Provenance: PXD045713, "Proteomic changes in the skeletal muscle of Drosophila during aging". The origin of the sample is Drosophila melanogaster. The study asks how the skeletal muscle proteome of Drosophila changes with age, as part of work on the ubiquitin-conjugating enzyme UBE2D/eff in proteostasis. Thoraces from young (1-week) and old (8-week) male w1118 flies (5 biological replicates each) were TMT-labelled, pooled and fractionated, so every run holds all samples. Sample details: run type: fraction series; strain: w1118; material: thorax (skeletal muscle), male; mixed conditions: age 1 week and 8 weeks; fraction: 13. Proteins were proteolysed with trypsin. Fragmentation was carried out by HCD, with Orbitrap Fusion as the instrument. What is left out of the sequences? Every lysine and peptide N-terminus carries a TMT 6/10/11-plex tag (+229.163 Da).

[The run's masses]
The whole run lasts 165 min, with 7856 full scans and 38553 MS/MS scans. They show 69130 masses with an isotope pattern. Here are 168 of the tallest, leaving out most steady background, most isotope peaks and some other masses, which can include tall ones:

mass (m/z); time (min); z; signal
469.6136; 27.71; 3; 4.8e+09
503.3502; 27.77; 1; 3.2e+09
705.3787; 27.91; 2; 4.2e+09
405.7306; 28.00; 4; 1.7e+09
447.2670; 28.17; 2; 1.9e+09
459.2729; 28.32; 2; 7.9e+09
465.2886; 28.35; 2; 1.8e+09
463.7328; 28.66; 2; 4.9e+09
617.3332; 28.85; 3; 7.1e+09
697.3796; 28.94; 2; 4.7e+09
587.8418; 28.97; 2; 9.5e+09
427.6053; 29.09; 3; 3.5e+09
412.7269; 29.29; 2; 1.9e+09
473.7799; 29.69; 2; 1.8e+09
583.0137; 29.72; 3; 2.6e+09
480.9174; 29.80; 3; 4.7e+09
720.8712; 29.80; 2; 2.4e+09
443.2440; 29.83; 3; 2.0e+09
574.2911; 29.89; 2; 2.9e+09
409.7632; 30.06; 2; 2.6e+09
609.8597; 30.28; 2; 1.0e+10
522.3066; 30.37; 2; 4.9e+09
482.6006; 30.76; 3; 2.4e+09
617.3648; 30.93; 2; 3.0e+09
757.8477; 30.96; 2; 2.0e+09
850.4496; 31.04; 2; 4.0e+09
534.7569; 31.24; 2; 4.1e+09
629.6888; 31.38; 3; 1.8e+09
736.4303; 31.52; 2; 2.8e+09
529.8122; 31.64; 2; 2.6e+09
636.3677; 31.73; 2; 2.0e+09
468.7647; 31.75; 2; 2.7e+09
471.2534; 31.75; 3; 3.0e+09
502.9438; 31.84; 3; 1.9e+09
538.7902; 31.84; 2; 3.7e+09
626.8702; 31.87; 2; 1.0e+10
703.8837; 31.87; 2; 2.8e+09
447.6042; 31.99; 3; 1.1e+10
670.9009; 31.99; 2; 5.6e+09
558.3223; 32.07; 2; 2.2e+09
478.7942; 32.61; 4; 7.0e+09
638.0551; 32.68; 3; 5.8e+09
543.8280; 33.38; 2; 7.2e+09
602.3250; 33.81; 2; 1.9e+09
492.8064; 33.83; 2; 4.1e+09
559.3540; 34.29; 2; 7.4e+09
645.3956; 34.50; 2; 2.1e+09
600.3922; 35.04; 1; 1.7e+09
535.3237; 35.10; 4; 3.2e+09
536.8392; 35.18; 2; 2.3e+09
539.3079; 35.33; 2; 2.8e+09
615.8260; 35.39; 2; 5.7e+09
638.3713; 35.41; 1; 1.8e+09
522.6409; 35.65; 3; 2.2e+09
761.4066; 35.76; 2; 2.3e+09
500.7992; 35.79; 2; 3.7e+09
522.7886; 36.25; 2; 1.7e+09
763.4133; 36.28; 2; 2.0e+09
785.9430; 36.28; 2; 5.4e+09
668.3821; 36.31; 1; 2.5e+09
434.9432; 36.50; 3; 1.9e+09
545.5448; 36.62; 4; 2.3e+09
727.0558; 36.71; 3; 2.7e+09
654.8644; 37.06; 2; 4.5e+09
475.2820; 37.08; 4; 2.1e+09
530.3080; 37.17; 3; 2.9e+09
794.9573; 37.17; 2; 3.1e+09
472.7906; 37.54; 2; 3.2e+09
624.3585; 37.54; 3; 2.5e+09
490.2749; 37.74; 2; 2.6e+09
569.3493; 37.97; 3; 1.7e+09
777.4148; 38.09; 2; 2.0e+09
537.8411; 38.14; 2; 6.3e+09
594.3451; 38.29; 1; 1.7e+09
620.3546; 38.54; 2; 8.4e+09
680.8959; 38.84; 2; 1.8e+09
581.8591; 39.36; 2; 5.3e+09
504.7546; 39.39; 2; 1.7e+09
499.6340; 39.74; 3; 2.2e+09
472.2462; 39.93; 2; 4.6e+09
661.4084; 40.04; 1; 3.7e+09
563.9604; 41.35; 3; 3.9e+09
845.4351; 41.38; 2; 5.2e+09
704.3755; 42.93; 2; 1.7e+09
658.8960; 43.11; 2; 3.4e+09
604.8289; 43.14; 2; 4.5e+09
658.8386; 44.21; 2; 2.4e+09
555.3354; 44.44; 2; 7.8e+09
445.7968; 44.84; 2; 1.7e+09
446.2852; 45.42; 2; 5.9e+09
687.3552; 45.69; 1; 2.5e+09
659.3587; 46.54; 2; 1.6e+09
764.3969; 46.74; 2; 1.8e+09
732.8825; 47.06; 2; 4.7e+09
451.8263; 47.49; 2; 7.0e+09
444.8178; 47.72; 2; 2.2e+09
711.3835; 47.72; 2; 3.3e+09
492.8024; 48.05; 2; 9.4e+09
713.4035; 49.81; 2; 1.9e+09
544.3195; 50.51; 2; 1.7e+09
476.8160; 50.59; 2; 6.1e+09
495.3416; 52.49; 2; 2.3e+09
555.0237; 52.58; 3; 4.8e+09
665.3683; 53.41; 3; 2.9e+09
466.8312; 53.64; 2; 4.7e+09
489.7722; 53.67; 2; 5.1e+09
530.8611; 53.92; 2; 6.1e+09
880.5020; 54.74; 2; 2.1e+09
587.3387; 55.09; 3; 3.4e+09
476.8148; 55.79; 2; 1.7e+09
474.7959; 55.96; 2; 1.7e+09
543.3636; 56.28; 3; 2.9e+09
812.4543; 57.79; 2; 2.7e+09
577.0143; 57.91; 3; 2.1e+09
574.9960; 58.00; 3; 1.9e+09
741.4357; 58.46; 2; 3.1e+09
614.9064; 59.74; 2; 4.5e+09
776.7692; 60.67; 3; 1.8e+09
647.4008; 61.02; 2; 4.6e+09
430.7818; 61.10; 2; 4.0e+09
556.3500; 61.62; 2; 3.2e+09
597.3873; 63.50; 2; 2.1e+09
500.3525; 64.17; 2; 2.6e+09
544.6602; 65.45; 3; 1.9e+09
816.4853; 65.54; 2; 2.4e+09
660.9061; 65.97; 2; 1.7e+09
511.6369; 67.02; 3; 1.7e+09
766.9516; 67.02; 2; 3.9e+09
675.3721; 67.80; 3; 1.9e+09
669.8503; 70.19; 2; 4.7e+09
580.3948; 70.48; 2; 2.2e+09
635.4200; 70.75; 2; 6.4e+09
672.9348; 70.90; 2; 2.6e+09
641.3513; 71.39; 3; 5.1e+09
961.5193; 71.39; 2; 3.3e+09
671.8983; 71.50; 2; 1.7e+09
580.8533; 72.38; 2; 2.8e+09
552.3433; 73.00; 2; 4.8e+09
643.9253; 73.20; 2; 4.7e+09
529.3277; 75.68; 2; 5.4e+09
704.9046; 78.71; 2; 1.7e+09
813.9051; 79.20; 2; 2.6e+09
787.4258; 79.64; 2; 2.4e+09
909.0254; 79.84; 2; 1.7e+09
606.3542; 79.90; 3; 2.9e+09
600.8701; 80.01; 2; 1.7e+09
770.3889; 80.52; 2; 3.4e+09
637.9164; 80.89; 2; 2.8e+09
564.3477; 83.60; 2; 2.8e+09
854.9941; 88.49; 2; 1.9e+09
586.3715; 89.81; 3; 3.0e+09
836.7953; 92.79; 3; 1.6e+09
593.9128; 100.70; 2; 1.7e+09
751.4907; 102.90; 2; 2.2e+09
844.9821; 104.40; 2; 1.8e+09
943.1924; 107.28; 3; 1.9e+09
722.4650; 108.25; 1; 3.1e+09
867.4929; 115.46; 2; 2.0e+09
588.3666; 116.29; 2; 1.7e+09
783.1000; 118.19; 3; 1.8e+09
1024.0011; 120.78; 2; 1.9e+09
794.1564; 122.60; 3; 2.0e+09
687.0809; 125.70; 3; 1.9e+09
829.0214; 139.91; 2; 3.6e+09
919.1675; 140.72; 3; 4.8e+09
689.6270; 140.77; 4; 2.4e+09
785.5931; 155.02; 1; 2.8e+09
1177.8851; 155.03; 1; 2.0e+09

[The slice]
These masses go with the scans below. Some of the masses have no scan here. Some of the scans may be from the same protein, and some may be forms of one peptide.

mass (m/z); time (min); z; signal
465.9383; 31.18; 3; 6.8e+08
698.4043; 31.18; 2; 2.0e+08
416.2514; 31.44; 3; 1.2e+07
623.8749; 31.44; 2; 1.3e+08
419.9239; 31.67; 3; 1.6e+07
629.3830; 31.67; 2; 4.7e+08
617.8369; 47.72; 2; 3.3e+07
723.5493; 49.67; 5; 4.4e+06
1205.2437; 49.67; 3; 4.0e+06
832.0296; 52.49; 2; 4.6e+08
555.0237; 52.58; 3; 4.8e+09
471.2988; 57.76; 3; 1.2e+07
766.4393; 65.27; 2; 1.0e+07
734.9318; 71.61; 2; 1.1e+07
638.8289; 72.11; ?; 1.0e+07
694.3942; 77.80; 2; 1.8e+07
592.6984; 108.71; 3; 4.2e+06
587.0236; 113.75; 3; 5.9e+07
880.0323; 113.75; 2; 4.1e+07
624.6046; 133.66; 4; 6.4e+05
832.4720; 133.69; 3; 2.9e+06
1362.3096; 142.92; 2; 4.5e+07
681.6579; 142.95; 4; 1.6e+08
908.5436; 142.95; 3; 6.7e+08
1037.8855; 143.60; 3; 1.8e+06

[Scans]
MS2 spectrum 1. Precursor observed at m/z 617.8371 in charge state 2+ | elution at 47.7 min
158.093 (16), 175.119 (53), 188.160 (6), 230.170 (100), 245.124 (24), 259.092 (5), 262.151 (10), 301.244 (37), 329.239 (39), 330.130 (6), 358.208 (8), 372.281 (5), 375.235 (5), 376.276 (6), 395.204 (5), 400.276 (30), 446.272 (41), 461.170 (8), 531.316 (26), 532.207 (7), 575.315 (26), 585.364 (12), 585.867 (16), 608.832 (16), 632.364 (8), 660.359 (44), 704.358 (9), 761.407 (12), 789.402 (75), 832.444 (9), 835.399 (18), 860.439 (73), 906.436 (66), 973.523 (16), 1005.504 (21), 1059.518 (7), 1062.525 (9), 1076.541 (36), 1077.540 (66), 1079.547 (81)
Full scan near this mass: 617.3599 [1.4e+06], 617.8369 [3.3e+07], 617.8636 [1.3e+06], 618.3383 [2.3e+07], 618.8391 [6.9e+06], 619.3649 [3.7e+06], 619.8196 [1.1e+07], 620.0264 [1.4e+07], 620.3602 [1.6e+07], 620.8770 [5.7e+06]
Assignment: VAMEEALSR
ID confidence: 0.99
From: Phosphomevalonate kinase (Pmvk, Q9VIT2)
Fragment annotation: 175.119 -> y1 | 262.151 -> y2 | 375.235 -> y3 | 446.272 -> y4 | 575.315 -> y5 | 704.358 -> y6 | 835.399 -> y7 | 906.436 -> y8 | 329.239 -> b1 | 400.276 -> b2 | 531.316 -> b3 | 660.359 -> b4 | 789.402 -> b5 | 860.439 -> b6 | 973.523 -> b7 | 158.093 -> y1-NH3 | 245.124 -> y2-NH3 | 358.208 -> y3-NH3 | 301.244 -> a1 | 372.281 -> a2 | 632.364 -> a4 | 761.407 -> a5 | 832.444 -> a6 | 608.832 -> prec-H2O(2+) | 259.092 -> int EE | 330.130 -> int EEA | 461.170 -> int AMEE | 230.170 -> tag ion

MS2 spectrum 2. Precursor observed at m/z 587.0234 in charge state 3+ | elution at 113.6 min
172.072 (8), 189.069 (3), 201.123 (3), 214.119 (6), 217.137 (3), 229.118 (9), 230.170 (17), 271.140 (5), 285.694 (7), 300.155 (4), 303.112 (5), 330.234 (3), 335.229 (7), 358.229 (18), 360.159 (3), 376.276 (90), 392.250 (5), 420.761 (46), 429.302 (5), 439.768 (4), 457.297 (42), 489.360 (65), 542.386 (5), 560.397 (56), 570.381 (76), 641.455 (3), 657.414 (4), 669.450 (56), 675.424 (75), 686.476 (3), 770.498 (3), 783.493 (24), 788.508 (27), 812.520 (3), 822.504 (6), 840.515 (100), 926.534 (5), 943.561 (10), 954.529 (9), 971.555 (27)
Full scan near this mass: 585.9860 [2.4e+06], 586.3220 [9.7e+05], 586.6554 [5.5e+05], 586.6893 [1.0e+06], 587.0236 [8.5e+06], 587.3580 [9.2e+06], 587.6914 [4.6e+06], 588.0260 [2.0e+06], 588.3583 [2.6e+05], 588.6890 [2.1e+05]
Assignment: QVLVNGMLDALK
ID confidence: 0.99
From: GH07286p (Dmel\CG13850, Q9VD14)
Fragment annotation: 376.276 -> y1 | 489.360 -> y2 | 560.397 -> y3 | 675.424 -> y4 | 788.508 -> y5 | 358.229 -> b1 | 457.297 -> b2 | 570.381 -> b3 | 669.450 -> b4 | 783.493 -> b5 | 840.515 -> b6 | 971.555 -> b7 | 657.414 -> y4-H2O | 770.498 -> y5-H2O | 822.504 -> b6-H2O | 954.529 -> b7-NH3 | 330.234 -> a1 | 429.302 -> a2 | 542.386 -> a3 | 641.455 -> a4 | 812.520 -> a6 | 943.561 -> a7 | 172.072 -> int NG | 189.069 -> int GM | 201.123 -> int LD-CO | 214.119 -> int VN | 229.118 -> int LD | 271.140 -> int VNG | 300.155 -> int LDA | 303.112 -> int NGM | 360.159 -> int MLD | 230.170 -> tag ion

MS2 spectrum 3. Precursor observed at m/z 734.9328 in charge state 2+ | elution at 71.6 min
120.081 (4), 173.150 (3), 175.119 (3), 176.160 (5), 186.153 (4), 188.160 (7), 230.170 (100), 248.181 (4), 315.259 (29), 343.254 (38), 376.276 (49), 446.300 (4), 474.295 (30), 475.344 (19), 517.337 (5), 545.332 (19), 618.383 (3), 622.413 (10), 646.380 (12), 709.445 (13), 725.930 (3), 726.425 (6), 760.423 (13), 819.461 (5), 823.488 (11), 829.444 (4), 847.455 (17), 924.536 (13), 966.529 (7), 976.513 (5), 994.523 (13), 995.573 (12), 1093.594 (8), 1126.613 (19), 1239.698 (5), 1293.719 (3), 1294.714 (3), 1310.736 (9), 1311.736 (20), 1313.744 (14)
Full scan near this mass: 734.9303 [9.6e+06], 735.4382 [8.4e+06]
Assignment: IMATNSFVK
ID confidence: 0.99
From: Protein EFR3 homolog cmp44E (stmA, Q8IGJ0)
Fragment annotation: 376.276 -> y1 | 475.344 -> y2 | 622.413 -> y3 | 709.445 -> y4 | 823.488 -> y5 | 924.536 -> y6 | 995.573 -> y7 | 1126.613 -> y8 | 343.254 -> b1 | 474.295 -> b2 | 545.332 -> b3 | 646.380 -> b4 | 760.423 -> b5 | 847.455 -> b6 | 994.523 -> b7 | 1093.594 -> b8 | 829.444 -> b6-H2O | 976.513 -> b7-H2O | 315.259 -> a1 | 446.300 -> a2 | 517.337 -> a3 | 618.383 -> a4 | 819.461 -> a6 | 966.529 -> a7 | 725.930 -> prec-H2O(2+) | 726.425 -> prec-NH3(2+) | 120.081 -> F immonium | 230.170 -> tag ion

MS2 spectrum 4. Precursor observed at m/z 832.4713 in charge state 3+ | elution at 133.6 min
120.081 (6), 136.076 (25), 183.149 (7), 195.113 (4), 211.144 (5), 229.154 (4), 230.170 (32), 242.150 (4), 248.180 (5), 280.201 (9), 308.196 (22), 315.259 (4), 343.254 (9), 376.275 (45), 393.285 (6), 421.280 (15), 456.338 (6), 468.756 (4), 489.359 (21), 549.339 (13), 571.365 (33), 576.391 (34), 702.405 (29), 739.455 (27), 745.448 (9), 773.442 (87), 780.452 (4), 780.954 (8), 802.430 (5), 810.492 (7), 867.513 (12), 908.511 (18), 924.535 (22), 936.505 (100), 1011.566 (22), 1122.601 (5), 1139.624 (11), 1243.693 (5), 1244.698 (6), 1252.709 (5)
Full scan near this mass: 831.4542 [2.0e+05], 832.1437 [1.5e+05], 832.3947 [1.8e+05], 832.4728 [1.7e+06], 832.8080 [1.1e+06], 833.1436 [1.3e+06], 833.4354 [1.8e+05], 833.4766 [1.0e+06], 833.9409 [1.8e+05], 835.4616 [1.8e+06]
Assignment: LLDMAYPPIIQSGGAYSLK
ID confidence: 0.99
From: FACT complex subunit spt16 (dre4, Q8IRG6)
Fragment annotation: 376.275 -> y1 | 489.359 -> y2 | 576.391 -> y3 | 739.455 -> y4 | 810.492 -> y5 | 867.513 -> y6 | 924.535 -> y7 | 1011.566 -> y8 | 1139.624 -> y9 | 1252.709 -> y10 | 780.452 -> y13(2+) | 343.254 -> b1 | 456.338 -> b2 | 571.365 -> b3 | 702.405 -> b4 | 773.442 -> b5 | 936.505 -> b6 | 1243.693 -> b9 | 1122.601 -> y9-NH3 | 315.259 -> a1 | 745.448 -> a5 | 908.511 -> a6 | 183.149 -> int PI-CO | 195.113 -> int PP | 211.144 -> int PI | 242.150 -> int IQ | 308.196 -> int PPI | 421.280 -> int PPII | 549.339 -> int PPIIQ | 136.076 -> Y immonium | 230.170 -> tag ion | 1244.698 -> b9 M+1

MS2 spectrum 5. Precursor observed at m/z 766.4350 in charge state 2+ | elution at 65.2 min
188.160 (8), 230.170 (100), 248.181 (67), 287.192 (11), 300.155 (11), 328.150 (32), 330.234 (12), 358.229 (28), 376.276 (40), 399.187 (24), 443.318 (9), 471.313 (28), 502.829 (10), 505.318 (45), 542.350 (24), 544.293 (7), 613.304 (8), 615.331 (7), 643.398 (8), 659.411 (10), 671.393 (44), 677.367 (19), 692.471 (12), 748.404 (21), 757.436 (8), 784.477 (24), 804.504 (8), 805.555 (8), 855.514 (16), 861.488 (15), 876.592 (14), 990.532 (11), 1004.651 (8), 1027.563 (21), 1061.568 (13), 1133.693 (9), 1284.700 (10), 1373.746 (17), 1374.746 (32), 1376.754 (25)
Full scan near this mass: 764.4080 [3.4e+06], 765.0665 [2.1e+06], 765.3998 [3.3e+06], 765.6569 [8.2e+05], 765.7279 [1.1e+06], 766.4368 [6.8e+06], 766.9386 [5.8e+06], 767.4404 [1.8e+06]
Assignment: GALAELAGDEK
ID confidence: 0.90
From: DNA-directed RNA polymerases I and III subunit RPAC2 (Polr1D, Q9VIZ0)
Fragment annotation: 376.276 -> y1 | 505.318 -> y2 | 677.367 -> y4 | 748.404 -> y5 | 861.488 -> y6 | 990.532 -> y7 | 1061.568 -> y8 | 287.192 -> b1 | 358.229 -> b2 | 471.313 -> b3 | 542.350 -> b4 | 671.393 -> b5 | 784.477 -> b6 | 855.514 -> b7 | 1027.563 -> b9 | 330.234 -> a2 | 443.318 -> a3 | 643.398 -> a5 | 757.436 -> prec-H2O(2+) | 230.170 -> tag ion

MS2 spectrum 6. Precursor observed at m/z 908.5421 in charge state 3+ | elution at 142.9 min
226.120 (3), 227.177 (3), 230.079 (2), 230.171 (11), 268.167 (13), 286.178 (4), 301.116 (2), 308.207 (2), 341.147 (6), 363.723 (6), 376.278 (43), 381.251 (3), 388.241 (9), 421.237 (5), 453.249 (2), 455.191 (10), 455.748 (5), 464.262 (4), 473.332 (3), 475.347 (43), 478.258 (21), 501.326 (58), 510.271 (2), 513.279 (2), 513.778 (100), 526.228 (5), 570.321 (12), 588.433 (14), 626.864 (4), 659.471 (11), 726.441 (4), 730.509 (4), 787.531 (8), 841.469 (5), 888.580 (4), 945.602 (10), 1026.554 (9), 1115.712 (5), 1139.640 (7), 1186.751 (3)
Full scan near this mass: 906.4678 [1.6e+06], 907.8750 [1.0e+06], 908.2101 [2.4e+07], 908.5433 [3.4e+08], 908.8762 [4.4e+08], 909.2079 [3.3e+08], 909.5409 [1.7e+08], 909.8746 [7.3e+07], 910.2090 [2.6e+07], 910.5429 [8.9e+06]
Assignment: SALPQDNALLATLAGLGTGAAIVK
ID confidence: 0.99
From: GEO09659p1 (Dmel\CG13220, Q6NP72)
Fragment annotation: 376.278 -> y1 | 475.347 -> y2 | 588.433 -> y3 | 659.471 -> y4 | 730.509 -> y5 | 787.531 -> y6 | 888.580 -> y7 | 945.602 -> y8 | 1115.712 -> y10 | 1186.751 -> y11 | 388.241 -> b2 | 501.326 -> b3 | 726.441 -> b5 | 841.469 -> b6 | 1026.554 -> b8 | 1139.640 -> b9 | 473.332 -> a3 | 226.120 -> int PQ | 227.177 -> int LL | 230.079 -> int DN | 268.167 -> int LAT-H2O | 286.178 -> int LAT | 301.116 -> int DNA | 341.147 -> int PQD | 455.191 -> int PQDN | 526.228 -> int PQDNA | 230.171 -> tag ion

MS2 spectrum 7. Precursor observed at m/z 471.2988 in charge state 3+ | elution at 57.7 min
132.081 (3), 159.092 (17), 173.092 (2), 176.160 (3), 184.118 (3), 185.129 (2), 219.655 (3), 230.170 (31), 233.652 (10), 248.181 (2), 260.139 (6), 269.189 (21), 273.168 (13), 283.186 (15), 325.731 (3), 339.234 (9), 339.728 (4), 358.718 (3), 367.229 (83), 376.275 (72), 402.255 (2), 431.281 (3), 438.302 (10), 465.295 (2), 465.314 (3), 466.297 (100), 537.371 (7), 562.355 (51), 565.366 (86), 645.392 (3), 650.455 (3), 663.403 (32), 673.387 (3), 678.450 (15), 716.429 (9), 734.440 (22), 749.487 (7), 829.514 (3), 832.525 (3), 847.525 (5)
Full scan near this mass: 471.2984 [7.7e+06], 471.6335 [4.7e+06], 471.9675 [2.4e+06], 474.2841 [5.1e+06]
Assignment: HVVIATWK
ID confidence: 0.99
From: Protein mesh (mesh, Q0KHY3)
Fragment annotation: 376.275 -> y1 | 562.355 -> y2 | 663.403 -> y3 | 734.440 -> y4 | 847.525 -> y5 | 367.229 -> b1 | 184.118 -> b1(2+) | 466.297 -> b2 | 233.652 -> b2(2+) | 565.366 -> b3 | 283.186 -> b3(2+) | 678.450 -> b4 | 339.728 -> b4(2+) | 749.487 -> b5 | 273.168 -> y2-NH3(2+) | 645.392 -> y3-H2O | 716.429 -> y4-H2O | 358.718 -> y4-H2O(2+) | 829.514 -> y5-H2O | 832.525 -> b6-H2O | 339.234 -> a1 | 438.302 -> a2 | 537.371 -> a3 | 650.455 -> a4 | 465.295 -> prec-H2O(3+) | 173.092 -> int AT | 185.129 -> int IA | 159.092 -> W immonium | 230.170 -> tag ion

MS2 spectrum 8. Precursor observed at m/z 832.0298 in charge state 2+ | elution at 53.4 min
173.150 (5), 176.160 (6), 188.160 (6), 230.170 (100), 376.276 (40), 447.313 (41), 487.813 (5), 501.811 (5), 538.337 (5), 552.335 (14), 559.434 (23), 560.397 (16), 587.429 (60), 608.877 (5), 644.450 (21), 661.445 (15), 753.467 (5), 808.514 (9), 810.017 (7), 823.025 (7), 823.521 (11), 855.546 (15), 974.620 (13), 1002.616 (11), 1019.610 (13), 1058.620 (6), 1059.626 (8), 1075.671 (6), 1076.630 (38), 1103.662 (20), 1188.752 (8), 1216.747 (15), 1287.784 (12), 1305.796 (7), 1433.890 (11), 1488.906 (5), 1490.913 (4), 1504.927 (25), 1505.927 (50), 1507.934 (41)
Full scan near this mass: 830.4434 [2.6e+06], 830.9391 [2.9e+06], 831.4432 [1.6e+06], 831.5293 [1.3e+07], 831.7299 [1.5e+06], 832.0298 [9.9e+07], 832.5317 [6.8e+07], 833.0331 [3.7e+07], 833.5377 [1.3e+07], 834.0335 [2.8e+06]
Assignment: KGPNFTIAK
ID confidence: 0.99
From: Troponin T, skeletal muscle (up, P19351)
Fragment annotation: 376.276 -> y1 | 447.313 -> y2 | 560.397 -> y3 | 661.445 -> y4 | 808.514 -> y5 | 1019.610 -> y7 | 1076.630 -> y8 | 587.429 -> b1 | 644.450 -> b2 | 855.546 -> b4 | 1002.616 -> b5 | 501.811 -> b5(2+) | 1103.662 -> b6 | 552.335 -> b6(2+) | 1216.747 -> b7 | 608.877 -> b7(2+) | 1287.784 -> b8 | 1058.620 -> y8-H2O | 559.434 -> a1 | 974.620 -> a5 | 1075.671 -> a6 | 1188.752 -> a7 | 823.025 -> prec-H2O(2+) | 823.521 -> prec-NH3(2+) | 230.170 -> tag ion | 1059.626 -> y8-H2O M+1

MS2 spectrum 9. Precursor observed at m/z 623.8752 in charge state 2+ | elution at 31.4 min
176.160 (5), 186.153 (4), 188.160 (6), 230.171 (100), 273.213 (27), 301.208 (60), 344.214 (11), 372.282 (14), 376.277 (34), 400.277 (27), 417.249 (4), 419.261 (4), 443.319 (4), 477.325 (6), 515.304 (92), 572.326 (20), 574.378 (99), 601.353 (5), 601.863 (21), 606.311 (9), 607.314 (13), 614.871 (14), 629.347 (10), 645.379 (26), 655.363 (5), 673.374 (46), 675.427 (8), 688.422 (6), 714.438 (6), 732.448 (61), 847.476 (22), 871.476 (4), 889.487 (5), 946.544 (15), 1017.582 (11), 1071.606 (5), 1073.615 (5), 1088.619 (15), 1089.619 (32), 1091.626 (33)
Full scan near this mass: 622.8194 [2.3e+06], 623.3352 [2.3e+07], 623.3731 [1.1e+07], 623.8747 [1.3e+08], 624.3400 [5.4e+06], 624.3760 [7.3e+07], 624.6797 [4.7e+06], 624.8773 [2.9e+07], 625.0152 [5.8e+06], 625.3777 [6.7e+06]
Assignment: AVDGTPTK
ID confidence: 0.99
From: Chromosomal protein D1 (D1, P22058)
Fragment annotation: 376.277 -> y1 | 477.325 -> y2 | 574.378 -> y3 | 675.427 -> y4 | 732.448 -> y5 | 847.476 -> y6 | 946.544 -> y7 | 301.208 -> b1 | 400.277 -> b2 | 515.304 -> b3 | 572.326 -> b4 | 673.374 -> b5 | 871.476 -> b7 | 714.438 -> y5-H2O | 655.363 -> b5-H2O | 273.213 -> a1 | 372.282 -> a2 | 645.379 -> a5 | 614.871 -> prec-H2O(2+) | 230.171 -> tag ion

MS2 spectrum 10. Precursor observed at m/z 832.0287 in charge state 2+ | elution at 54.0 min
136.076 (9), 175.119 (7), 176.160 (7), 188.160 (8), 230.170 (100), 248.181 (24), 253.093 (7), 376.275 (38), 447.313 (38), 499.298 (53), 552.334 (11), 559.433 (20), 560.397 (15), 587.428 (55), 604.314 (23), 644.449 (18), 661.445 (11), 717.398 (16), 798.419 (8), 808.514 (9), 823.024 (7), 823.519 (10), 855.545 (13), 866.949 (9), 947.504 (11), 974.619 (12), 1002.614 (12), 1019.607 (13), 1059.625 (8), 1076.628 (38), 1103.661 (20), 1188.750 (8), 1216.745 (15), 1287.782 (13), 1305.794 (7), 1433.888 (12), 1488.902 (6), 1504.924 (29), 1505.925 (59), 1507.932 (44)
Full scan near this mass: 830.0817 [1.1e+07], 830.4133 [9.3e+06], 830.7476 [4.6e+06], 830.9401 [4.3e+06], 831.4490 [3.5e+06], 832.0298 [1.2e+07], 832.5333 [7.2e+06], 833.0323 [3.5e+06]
Same precursor as scan 8. Recurring here: scan 8's b8, y1, y2, y3, y4, y5, y7 and y8.
Assignment: KGPNFTIAK
ID confidence: 0.99
From: Troponin T, skeletal muscle (up, P19351)
Fragment annotation: 376.275 -> y1 | 447.313 -> y2 | 560.397 -> y3 | 661.445 -> y4 | 808.514 -> y5 | 1019.607 -> y7 | 1076.628 -> y8 | 587.428 -> b1 | 644.449 -> b2 | 855.545 -> b4 | 1002.614 -> b5 | 1103.661 -> b6 | 552.334 -> b6(2+) | 1216.745 -> b7 | 1287.782 -> b8 | 559.433 -> a1 | 974.619 -> a5 | 1188.750 -> a7 | 823.024 -> prec-H2O(2+) | 823.519 -> prec-NH3(2+) | 230.170 -> tag ion

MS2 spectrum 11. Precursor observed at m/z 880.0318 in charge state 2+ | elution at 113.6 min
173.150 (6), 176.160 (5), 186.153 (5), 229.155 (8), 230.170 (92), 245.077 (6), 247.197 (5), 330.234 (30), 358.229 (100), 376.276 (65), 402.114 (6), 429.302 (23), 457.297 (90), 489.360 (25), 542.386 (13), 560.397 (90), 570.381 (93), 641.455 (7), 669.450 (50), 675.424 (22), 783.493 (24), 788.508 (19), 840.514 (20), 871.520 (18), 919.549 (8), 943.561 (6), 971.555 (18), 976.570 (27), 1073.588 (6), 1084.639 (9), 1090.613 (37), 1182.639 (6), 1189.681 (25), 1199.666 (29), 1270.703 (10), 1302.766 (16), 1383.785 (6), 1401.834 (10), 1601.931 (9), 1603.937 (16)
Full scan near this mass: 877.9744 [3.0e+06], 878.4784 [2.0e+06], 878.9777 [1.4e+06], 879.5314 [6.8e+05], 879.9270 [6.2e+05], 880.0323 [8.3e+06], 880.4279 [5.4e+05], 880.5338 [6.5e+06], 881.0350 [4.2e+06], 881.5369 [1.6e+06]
The same neutral mass as scan 2, at another charge and at about the same time. Recurring here: that scan's b5, b6, b7, y1, y2, y3, y4 and y5.
Assignment: QVLVNGMLDALK
ID confidence: 0.99
From: GH07286p (Dmel\CG13850, Q9VD14)
Fragment annotation: 376.276 -> y1 | 489.360 -> y2 | 560.397 -> y3 | 675.424 -> y4 | 788.508 -> y5 | 919.549 -> y6 | 976.570 -> y7 | 1090.613 -> y8 | 1189.681 -> y9 | 1302.766 -> y10 | 1401.834 -> y11 | 358.229 -> b1 | 457.297 -> b2 | 570.381 -> b3 | 669.450 -> b4 | 783.493 -> b5 | 840.514 -> b6 | 971.555 -> b7 | 1084.639 -> b8 | 1199.666 -> b9 | 1270.703 -> b10 | 1383.785 -> b11 | 1073.588 -> y8-NH3 | 1182.639 -> b9-NH3 | 330.234 -> a1 | 429.302 -> a2 | 542.386 -> a3 | 641.455 -> a4 | 943.561 -> a7 | 871.520 -> prec-NH3(2+) | 230.170 -> tag ion

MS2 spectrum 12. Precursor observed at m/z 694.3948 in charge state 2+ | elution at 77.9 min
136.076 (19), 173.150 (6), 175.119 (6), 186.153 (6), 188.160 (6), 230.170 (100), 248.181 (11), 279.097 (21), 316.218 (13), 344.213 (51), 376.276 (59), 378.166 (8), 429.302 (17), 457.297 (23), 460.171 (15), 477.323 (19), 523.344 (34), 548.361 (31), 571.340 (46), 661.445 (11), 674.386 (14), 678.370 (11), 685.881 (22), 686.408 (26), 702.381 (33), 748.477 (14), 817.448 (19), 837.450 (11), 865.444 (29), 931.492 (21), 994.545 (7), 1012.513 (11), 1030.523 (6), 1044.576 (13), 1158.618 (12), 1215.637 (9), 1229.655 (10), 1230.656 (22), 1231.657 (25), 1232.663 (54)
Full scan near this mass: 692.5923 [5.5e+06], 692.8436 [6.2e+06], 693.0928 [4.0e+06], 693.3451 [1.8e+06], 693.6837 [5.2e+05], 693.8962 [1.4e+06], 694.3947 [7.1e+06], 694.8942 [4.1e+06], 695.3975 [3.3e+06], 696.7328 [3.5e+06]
Assignment: NLNMYFK
ID confidence: 0.99
From: GEO07594p1 (mRpS17, Q9W199)
Fragment annotation: 376.276 -> y1 | 523.344 -> y2 | 686.408 -> y3 | 817.448 -> y4 | 931.492 -> y5 | 1044.576 -> y6 | 344.213 -> b1 | 457.297 -> b2 | 571.340 -> b3 | 702.381 -> b4 | 865.444 -> b5 | 1012.513 -> b6 | 316.218 -> a1 | 429.302 -> a2 | 674.386 -> a4 | 837.450 -> a5 | 685.881 -> prec-NH3(2+) | 136.076 -> Y immonium | 230.170 -> tag ion

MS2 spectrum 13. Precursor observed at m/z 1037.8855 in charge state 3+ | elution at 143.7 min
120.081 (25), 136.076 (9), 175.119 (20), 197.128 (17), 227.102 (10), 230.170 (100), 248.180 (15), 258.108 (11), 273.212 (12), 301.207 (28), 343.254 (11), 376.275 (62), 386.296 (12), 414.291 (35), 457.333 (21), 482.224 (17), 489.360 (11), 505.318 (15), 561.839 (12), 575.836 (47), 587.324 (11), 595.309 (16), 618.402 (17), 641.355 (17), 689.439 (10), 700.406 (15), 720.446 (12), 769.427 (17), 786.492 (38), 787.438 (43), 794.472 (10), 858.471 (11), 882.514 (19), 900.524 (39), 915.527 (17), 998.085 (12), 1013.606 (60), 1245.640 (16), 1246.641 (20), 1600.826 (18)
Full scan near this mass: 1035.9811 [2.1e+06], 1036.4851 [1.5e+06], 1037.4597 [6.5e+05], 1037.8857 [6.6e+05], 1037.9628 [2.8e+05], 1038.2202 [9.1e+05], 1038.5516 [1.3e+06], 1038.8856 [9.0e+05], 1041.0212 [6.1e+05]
Assignment: DELLSILHMMVGANISQDQLVSIAER
ID confidence: 0.90
From: LD19356p (elm, Q7K107)
Fragment annotation: 175.119 -> y1 | 915.527 -> y8 | 1245.640 -> y11 | 1600.826 -> y15 | 587.324 -> b3 | 700.406 -> b4 | 787.438 -> b5 | 900.524 -> b6 | 1013.606 -> b7 | 575.836 -> b8(2+) | 641.355 -> b9(2+) | 769.427 -> b5-H2O | 882.514 -> b6-H2O | 230.170 -> tag ion | 1246.641 -> y11 M+1

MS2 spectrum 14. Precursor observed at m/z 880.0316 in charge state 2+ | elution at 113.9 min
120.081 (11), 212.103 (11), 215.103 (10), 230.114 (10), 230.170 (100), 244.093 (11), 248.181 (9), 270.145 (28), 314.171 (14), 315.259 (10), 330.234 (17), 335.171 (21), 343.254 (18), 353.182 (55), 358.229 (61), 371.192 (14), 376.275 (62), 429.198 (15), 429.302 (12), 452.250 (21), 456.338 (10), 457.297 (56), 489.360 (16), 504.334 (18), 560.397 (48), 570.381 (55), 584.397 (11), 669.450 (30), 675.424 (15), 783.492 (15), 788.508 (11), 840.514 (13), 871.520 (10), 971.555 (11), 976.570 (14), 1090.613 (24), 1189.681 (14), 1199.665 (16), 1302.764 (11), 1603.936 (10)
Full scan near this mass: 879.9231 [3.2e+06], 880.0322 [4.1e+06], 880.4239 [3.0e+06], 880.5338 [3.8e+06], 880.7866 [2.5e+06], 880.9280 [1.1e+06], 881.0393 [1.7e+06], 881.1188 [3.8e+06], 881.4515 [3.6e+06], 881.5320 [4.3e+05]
The same neutral mass as scan 2, in a different charge state and at about the same time. The peaks in common include scan 2's b5, b6, b7, y1, y2, y3, y4 and y5.
Assignment: QVLVNGMLDALK
ID confidence: 0.99
From: GH07286p (Dmel\CG13850, Q9VD14)
Fragment annotation: 376.275 -> y1 | 489.360 -> y2 | 560.397 -> y3 | 675.424 -> y4 | 788.508 -> y5 | 976.570 -> y7 | 1090.613 -> y8 | 1189.681 -> y9 | 1302.764 -> y10 | 358.229 -> b1 | 457.297 -> b2 | 570.381 -> b3 | 669.450 -> b4 | 783.492 -> b5 | 840.514 -> b6 | 971.555 -> b7 | 1199.665 -> b9 | 330.234 -> a1 | 429.302 -> a2 | 871.520 -> prec-NH3(2+) | 230.170 -> tag ion

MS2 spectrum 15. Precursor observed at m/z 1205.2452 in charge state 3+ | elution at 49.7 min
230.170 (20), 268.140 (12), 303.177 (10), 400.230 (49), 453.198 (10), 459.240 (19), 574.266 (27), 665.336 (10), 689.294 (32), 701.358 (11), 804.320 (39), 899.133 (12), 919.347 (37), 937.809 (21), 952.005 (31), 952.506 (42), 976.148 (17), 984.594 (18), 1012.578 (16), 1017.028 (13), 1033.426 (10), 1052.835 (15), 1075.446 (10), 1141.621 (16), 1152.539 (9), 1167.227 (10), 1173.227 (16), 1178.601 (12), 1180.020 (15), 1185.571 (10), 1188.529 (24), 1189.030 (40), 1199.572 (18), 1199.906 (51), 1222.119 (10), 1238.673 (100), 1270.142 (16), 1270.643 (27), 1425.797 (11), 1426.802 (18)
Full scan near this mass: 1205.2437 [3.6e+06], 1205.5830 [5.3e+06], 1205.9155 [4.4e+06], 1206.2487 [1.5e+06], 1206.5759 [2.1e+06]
Assignment: NDDDDDRPSPPEEPAAGPRDPEVLVATEQRP
ID confidence: 0.90
From: Proteasome subunit alpha type-1 (Prosalpha6, P12881)
Fragment annotation: 400.230 -> y3 | 701.358 -> y6 | 1012.578 -> y9 | 1141.621 -> y10 | 1238.673 -> y11 | 952.005 -> y18(2+) | 1270.142 -> y24(2+) | 459.240 -> b2 | 574.266 -> b3 | 689.294 -> b4 | 804.320 -> b5 | 919.347 -> b6 | 1075.446 -> b7 | 1188.529 -> b20(2+) | 1180.020 -> b20-NH3(2+) | 1199.572 -> prec-NH3(3+) | 453.198 -> int PPEE | 230.170 -> tag ion | 952.506 -> y18(2+) M+1 | 1189.030 -> b20(2+) M+1 | 1199.906 -> prec-NH3(3+) M+1 | 1270.643 -> y24(2+) M+1

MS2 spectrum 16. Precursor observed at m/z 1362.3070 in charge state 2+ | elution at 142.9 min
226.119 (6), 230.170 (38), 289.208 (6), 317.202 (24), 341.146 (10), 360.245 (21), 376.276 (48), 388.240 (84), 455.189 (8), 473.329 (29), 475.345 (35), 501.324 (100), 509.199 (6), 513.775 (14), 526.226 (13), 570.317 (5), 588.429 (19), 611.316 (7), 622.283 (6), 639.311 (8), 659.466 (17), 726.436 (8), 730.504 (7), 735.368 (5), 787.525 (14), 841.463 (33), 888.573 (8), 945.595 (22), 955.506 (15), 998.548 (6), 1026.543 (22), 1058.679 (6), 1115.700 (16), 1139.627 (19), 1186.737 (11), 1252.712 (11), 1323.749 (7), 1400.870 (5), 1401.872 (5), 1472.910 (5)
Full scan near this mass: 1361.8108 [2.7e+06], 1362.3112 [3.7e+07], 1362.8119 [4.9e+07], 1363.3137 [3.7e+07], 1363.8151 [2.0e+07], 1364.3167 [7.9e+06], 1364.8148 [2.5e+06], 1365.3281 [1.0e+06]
Same neutral mass as scan 6, in a different charge state and at about the same time. Recurring here: scan 6's y3, y4, y5, y6, y7, y8, y10 and y11.
Assignment: SALPQDNALLATLAGLGTGAAIVK
ID confidence: 0.99
From: GEO09659p1 (Dmel\CG13220, Q6NP72)
Fragment annotation: 376.276 -> y1 | 475.345 -> y2 | 588.429 -> y3 | 659.466 -> y4 | 730.504 -> y5 | 787.525 -> y6 | 888.573 -> y7 | 945.595 -> y8 | 1058.679 -> y9 | 1115.700 -> y10 | 1186.737 -> y11 | 1400.870 -> y13 | 317.202 -> b1 | 388.240 -> b2 | 501.324 -> b3 | 726.436 -> b5 | 841.463 -> b6 | 955.506 -> b7 | 1026.543 -> b8 | 1139.627 -> b9 | 1252.712 -> b10 | 1323.749 -> b11 | 289.208 -> a1 | 360.245 -> a2 | 473.329 -> a3 | 998.548 -> a8 | 226.119 -> int PQ | 341.146 -> int PQD | 455.189 -> int PQDN | 526.226 -> int PQDNA | 639.311 -> int PQDNAL | 230.170 -> tag ion | 1401.872 -> y13 M+1

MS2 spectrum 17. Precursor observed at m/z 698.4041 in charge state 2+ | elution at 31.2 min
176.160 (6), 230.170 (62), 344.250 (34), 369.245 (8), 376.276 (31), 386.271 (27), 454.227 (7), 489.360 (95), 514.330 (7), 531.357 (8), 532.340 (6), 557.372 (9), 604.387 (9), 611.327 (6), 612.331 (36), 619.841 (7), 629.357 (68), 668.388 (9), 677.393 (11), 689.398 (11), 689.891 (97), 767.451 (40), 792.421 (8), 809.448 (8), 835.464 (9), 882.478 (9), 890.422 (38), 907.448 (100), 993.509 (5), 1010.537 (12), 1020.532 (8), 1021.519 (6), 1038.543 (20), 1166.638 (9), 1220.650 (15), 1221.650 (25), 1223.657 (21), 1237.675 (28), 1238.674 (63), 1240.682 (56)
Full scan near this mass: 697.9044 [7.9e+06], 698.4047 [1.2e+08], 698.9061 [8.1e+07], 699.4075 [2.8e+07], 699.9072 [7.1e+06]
Assignment: RQDYDLK
ID confidence: 0.99
From: Troponin T, skeletal muscle (up, P19351)
Fragment annotation: 376.276 -> y1 | 489.360 -> y2 | 604.387 -> y3 | 767.451 -> y4 | 882.478 -> y5 | 1010.537 -> y6 | 386.271 -> b1 | 514.330 -> b2 | 629.357 -> b3 | 792.421 -> b4 | 907.448 -> b5 | 454.227 -> b5(2+) | 1020.532 -> b6 | 993.509 -> y6-NH3 | 612.331 -> b3-NH3 | 890.422 -> b5-NH3 | 689.398 -> prec-H2O(2+) | 689.891 -> prec-NH3(2+) | 230.170 -> tag ion

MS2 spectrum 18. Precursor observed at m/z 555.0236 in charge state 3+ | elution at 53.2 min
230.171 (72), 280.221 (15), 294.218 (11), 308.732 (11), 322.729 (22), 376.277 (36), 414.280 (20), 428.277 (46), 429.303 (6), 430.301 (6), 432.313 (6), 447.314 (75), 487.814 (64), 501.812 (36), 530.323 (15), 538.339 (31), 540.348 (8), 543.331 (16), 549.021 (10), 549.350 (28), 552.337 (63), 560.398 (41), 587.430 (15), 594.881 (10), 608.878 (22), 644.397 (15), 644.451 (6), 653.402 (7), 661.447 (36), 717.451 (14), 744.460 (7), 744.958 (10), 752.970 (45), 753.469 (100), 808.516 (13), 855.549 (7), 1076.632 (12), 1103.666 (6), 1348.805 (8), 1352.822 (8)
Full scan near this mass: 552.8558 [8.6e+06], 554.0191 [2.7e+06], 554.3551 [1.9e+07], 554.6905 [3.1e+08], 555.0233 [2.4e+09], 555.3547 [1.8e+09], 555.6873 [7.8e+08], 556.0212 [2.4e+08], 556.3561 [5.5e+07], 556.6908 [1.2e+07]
Same neutral mass as scan 8, at another charge and at about the same time. Shared peaks include that scan's b6(2+), b7(2+), y1, y2, y3, y4, y5 and y8.
Assignment: KGPNFTIAK
ID confidence: 0.99
From: Troponin T, skeletal muscle (up, P19351)
Fragment annotation: 376.277 -> y1 | 447.314 -> y2 | 560.398 -> y3 | 661.447 -> y4 | 808.516 -> y5 | 1076.632 -> y8 | 587.430 -> b1 | 294.218 -> b1(2+) | 644.451 -> b2 | 322.729 -> b2(2+) | 855.549 -> b4 | 428.277 -> b4(2+) | 501.812 -> b5(2+) | 1103.666 -> b6 | 552.337 -> b6(2+) | 608.878 -> b7(2+) | 644.397 -> b8(2+) | 429.303 -> y2-H2O | 543.331 -> b6-H2O(2+) | 549.021 -> prec-H2O(3+) | 549.350 -> prec-NH3(3+) | 230.171 -> tag ion

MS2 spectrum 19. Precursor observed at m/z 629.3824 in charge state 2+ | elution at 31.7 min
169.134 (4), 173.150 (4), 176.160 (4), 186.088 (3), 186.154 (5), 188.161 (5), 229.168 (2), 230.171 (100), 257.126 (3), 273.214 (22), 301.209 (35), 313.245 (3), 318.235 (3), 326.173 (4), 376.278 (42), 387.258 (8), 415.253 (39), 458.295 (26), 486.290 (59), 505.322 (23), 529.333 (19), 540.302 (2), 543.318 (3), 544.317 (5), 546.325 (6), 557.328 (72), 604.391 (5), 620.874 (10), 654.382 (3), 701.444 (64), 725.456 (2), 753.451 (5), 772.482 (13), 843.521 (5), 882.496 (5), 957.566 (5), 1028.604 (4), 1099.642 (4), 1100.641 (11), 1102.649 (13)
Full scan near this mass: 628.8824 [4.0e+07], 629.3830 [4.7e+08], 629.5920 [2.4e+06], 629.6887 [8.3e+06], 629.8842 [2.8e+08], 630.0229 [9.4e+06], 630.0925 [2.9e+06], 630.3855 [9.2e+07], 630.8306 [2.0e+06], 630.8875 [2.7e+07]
Assignment: ANAAPVEK
ID confidence: 0.99
From: Chromosomal protein D1 (D1, P22058)
Fragment annotation: 376.278 -> y1 | 505.322 -> y2 | 604.391 -> y3 | 701.444 -> y4 | 772.482 -> y5 | 843.521 -> y6 | 957.566 -> y7 | 301.209 -> b1 | 415.253 -> b2 | 486.290 -> b3 | 557.328 -> b4 | 654.382 -> b5 | 753.451 -> b6 | 882.496 -> b7 | 540.302 -> b4-NH3 | 273.214 -> a1 | 387.258 -> a2 | 458.295 -> a3 | 529.333 -> a4 | 725.456 -> a6 | 620.874 -> prec-NH3(2+) | 186.088 -> int NA | 257.126 -> int NAA | 326.173 -> int PVE | 230.171 -> tag ion

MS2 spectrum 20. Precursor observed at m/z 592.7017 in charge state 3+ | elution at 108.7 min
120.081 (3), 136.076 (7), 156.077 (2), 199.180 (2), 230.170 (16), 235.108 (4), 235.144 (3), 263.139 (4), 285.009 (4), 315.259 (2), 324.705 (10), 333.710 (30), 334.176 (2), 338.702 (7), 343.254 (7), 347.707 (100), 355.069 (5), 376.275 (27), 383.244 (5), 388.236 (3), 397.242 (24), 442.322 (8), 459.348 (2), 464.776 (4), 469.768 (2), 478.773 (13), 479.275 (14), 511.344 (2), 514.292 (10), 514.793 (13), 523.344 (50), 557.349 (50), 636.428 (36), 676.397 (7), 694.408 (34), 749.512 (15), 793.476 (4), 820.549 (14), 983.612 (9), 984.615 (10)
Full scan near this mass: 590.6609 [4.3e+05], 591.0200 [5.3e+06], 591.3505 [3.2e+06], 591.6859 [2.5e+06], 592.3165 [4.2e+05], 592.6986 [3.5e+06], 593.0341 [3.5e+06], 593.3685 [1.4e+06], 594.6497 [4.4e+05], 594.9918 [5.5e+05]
Assignment: LVDHVYAIIFK
ID confidence: 0.99
From: Globin (glob1, Q9U1K3)
Fragment annotation: 376.275 -> y1 | 523.344 -> y2 | 636.428 -> y3 | 749.512 -> y4 | 820.549 -> y5 | 983.612 -> y6 | 343.254 -> b1 | 442.322 -> b2 | 557.349 -> b3 | 694.408 -> b4 | 347.707 -> b4(2+) | 793.476 -> b5 | 397.242 -> b5(2+) | 478.773 -> b6(2+) | 514.292 -> b7(2+) | 676.397 -> b4-H2O | 338.702 -> b4-H2O(2+) | 388.236 -> b5-H2O(2+) | 469.768 -> b6-H2O(2+) | 315.259 -> a1 | 235.108 -> int YA | 235.144 -> int VY-CO | 263.139 -> int VY | 334.176 -> int VYA | 120.081 -> F immonium | 136.076 -> Y immonium | 230.170 -> tag ion | 479.275 -> b6(2+) M+1 | 514.793 -> b7(2+) M+1 | 984.615 -> y6 M+1

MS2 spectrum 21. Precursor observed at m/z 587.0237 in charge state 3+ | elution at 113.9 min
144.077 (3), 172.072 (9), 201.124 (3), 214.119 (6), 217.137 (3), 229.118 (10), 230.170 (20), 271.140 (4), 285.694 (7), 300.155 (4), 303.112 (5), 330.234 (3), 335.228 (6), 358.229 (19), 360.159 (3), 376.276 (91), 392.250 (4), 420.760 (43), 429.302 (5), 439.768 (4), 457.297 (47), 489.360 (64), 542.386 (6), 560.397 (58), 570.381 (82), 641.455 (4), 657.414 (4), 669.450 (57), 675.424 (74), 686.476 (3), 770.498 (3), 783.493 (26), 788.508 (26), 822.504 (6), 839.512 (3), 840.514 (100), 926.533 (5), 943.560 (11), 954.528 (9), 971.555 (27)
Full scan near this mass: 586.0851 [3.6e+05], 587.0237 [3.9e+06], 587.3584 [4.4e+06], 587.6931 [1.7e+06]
The same neutral mass as scan 11, at another charge and at about the same time. Shared peaks include that scan's b5, b6, b7, y1, y2, y3, y4 and y5.
Assignment: QVLVNGMLDALK
ID confidence: 0.99
From: GH07286p (Dmel\CG13850, Q9VD14)
Fragment annotation: 376.276 -> y1 | 489.360 -> y2 | 560.397 -> y3 | 675.424 -> y4 | 788.508 -> y5 | 358.229 -> b1 | 457.297 -> b2 | 570.381 -> b3 | 669.450 -> b4 | 783.493 -> b5 | 840.514 -> b6 | 971.555 -> b7 | 657.414 -> y4-H2O | 770.498 -> y5-H2O | 822.504 -> b6-H2O | 954.528 -> b7-NH3 | 330.234 -> a1 | 429.302 -> a2 | 542.386 -> a3 | 641.455 -> a4 | 943.560 -> a7 | 144.077 -> int NG-CO | 172.072 -> int NG | 201.124 -> int LD-CO | 214.119 -> int VN | 229.118 -> int LD | 271.140 -> int VNG | 300.155 -> int LDA | 303.112 -> int NGM | 360.159 -> int MLD | 230.170 -> tag ion

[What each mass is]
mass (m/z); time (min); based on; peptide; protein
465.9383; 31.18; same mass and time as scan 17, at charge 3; RQDYDLK; up
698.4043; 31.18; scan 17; RQDYDLK; up
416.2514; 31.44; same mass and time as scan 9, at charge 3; AVDGTPTK; D1
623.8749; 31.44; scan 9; AVDGTPTK; D1
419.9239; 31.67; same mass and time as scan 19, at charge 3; ANAAPVEK; D1
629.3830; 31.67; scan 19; ANAAPVEK; D1
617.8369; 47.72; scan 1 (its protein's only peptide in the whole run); VAMEEALSR; Pmvk (rests on one peptide)
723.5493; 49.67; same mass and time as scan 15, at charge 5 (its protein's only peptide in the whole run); NDDDDDRPSPPEEPAAGPRDPEVLVATEQRP; Prosalpha6 (rests on one peptide)
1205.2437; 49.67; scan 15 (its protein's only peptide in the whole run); NDDDDDRPSPPEEPAAGPRDPEVLVATEQRP; Prosalpha6 (rests on one peptide)
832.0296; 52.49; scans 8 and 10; KGPNFTIAK; up
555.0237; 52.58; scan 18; KGPNFTIAK; up
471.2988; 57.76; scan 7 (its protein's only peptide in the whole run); HVVIATWK; mesh (rests on one peptide)
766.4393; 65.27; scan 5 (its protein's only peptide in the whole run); GALAELAGDEK; Polr1D (rests on one peptide)
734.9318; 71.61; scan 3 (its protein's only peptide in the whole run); IMATNSFVK; stmA (rests on one peptide)
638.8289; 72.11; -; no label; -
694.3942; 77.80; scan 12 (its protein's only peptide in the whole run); NLNMYFK; mRpS17 (rests on one peptide)
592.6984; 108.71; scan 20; LVDHVYAIIFK; glob1
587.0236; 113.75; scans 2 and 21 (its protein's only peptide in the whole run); QVLVNGMLDALK; GH07286p (Q9VD14) (rests on one peptide)
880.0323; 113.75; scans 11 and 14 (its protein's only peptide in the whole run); QVLVNGMLDALK; GH07286p (Q9VD14) (rests on one peptide)
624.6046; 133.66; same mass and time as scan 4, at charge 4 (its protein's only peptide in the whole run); LLDMAYPPIIQSGGAYSLK; dre4 (rests on one peptide)
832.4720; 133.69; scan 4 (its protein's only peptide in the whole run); LLDMAYPPIIQSGGAYSLK; dre4 (rests on one peptide)
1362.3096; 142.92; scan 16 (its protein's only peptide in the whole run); SALPQDNALLATLAGLGTGAAIVK; GEO09659p1 (Q6NP72) (rests on one peptide)
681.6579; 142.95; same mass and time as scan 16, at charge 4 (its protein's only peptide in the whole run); SALPQDNALLATLAGLGTGAAIVK; GEO09659p1 (Q6NP72) (rests on one peptide)
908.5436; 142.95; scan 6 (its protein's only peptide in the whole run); SALPQDNALLATLAGLGTGAAIVK; GEO09659p1 (Q6NP72) (rests on one peptide)
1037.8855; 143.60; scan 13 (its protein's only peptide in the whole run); DELLSILHMMVGANISQDQLVSIAER; elm (rests on one peptide)

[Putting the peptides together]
- Scans 8, 10, 17 and 18: 2 peptides of Troponin T, skeletal muscle (up, P19351). These scans cover residues 142-150 and 224-230 of its 397 residues.
- Scans 9 and 19: 2 peptides of Chromosomal protein D1 (D1, P22058). These scans cover residues 226-233 and 317-324 of its 355 residues.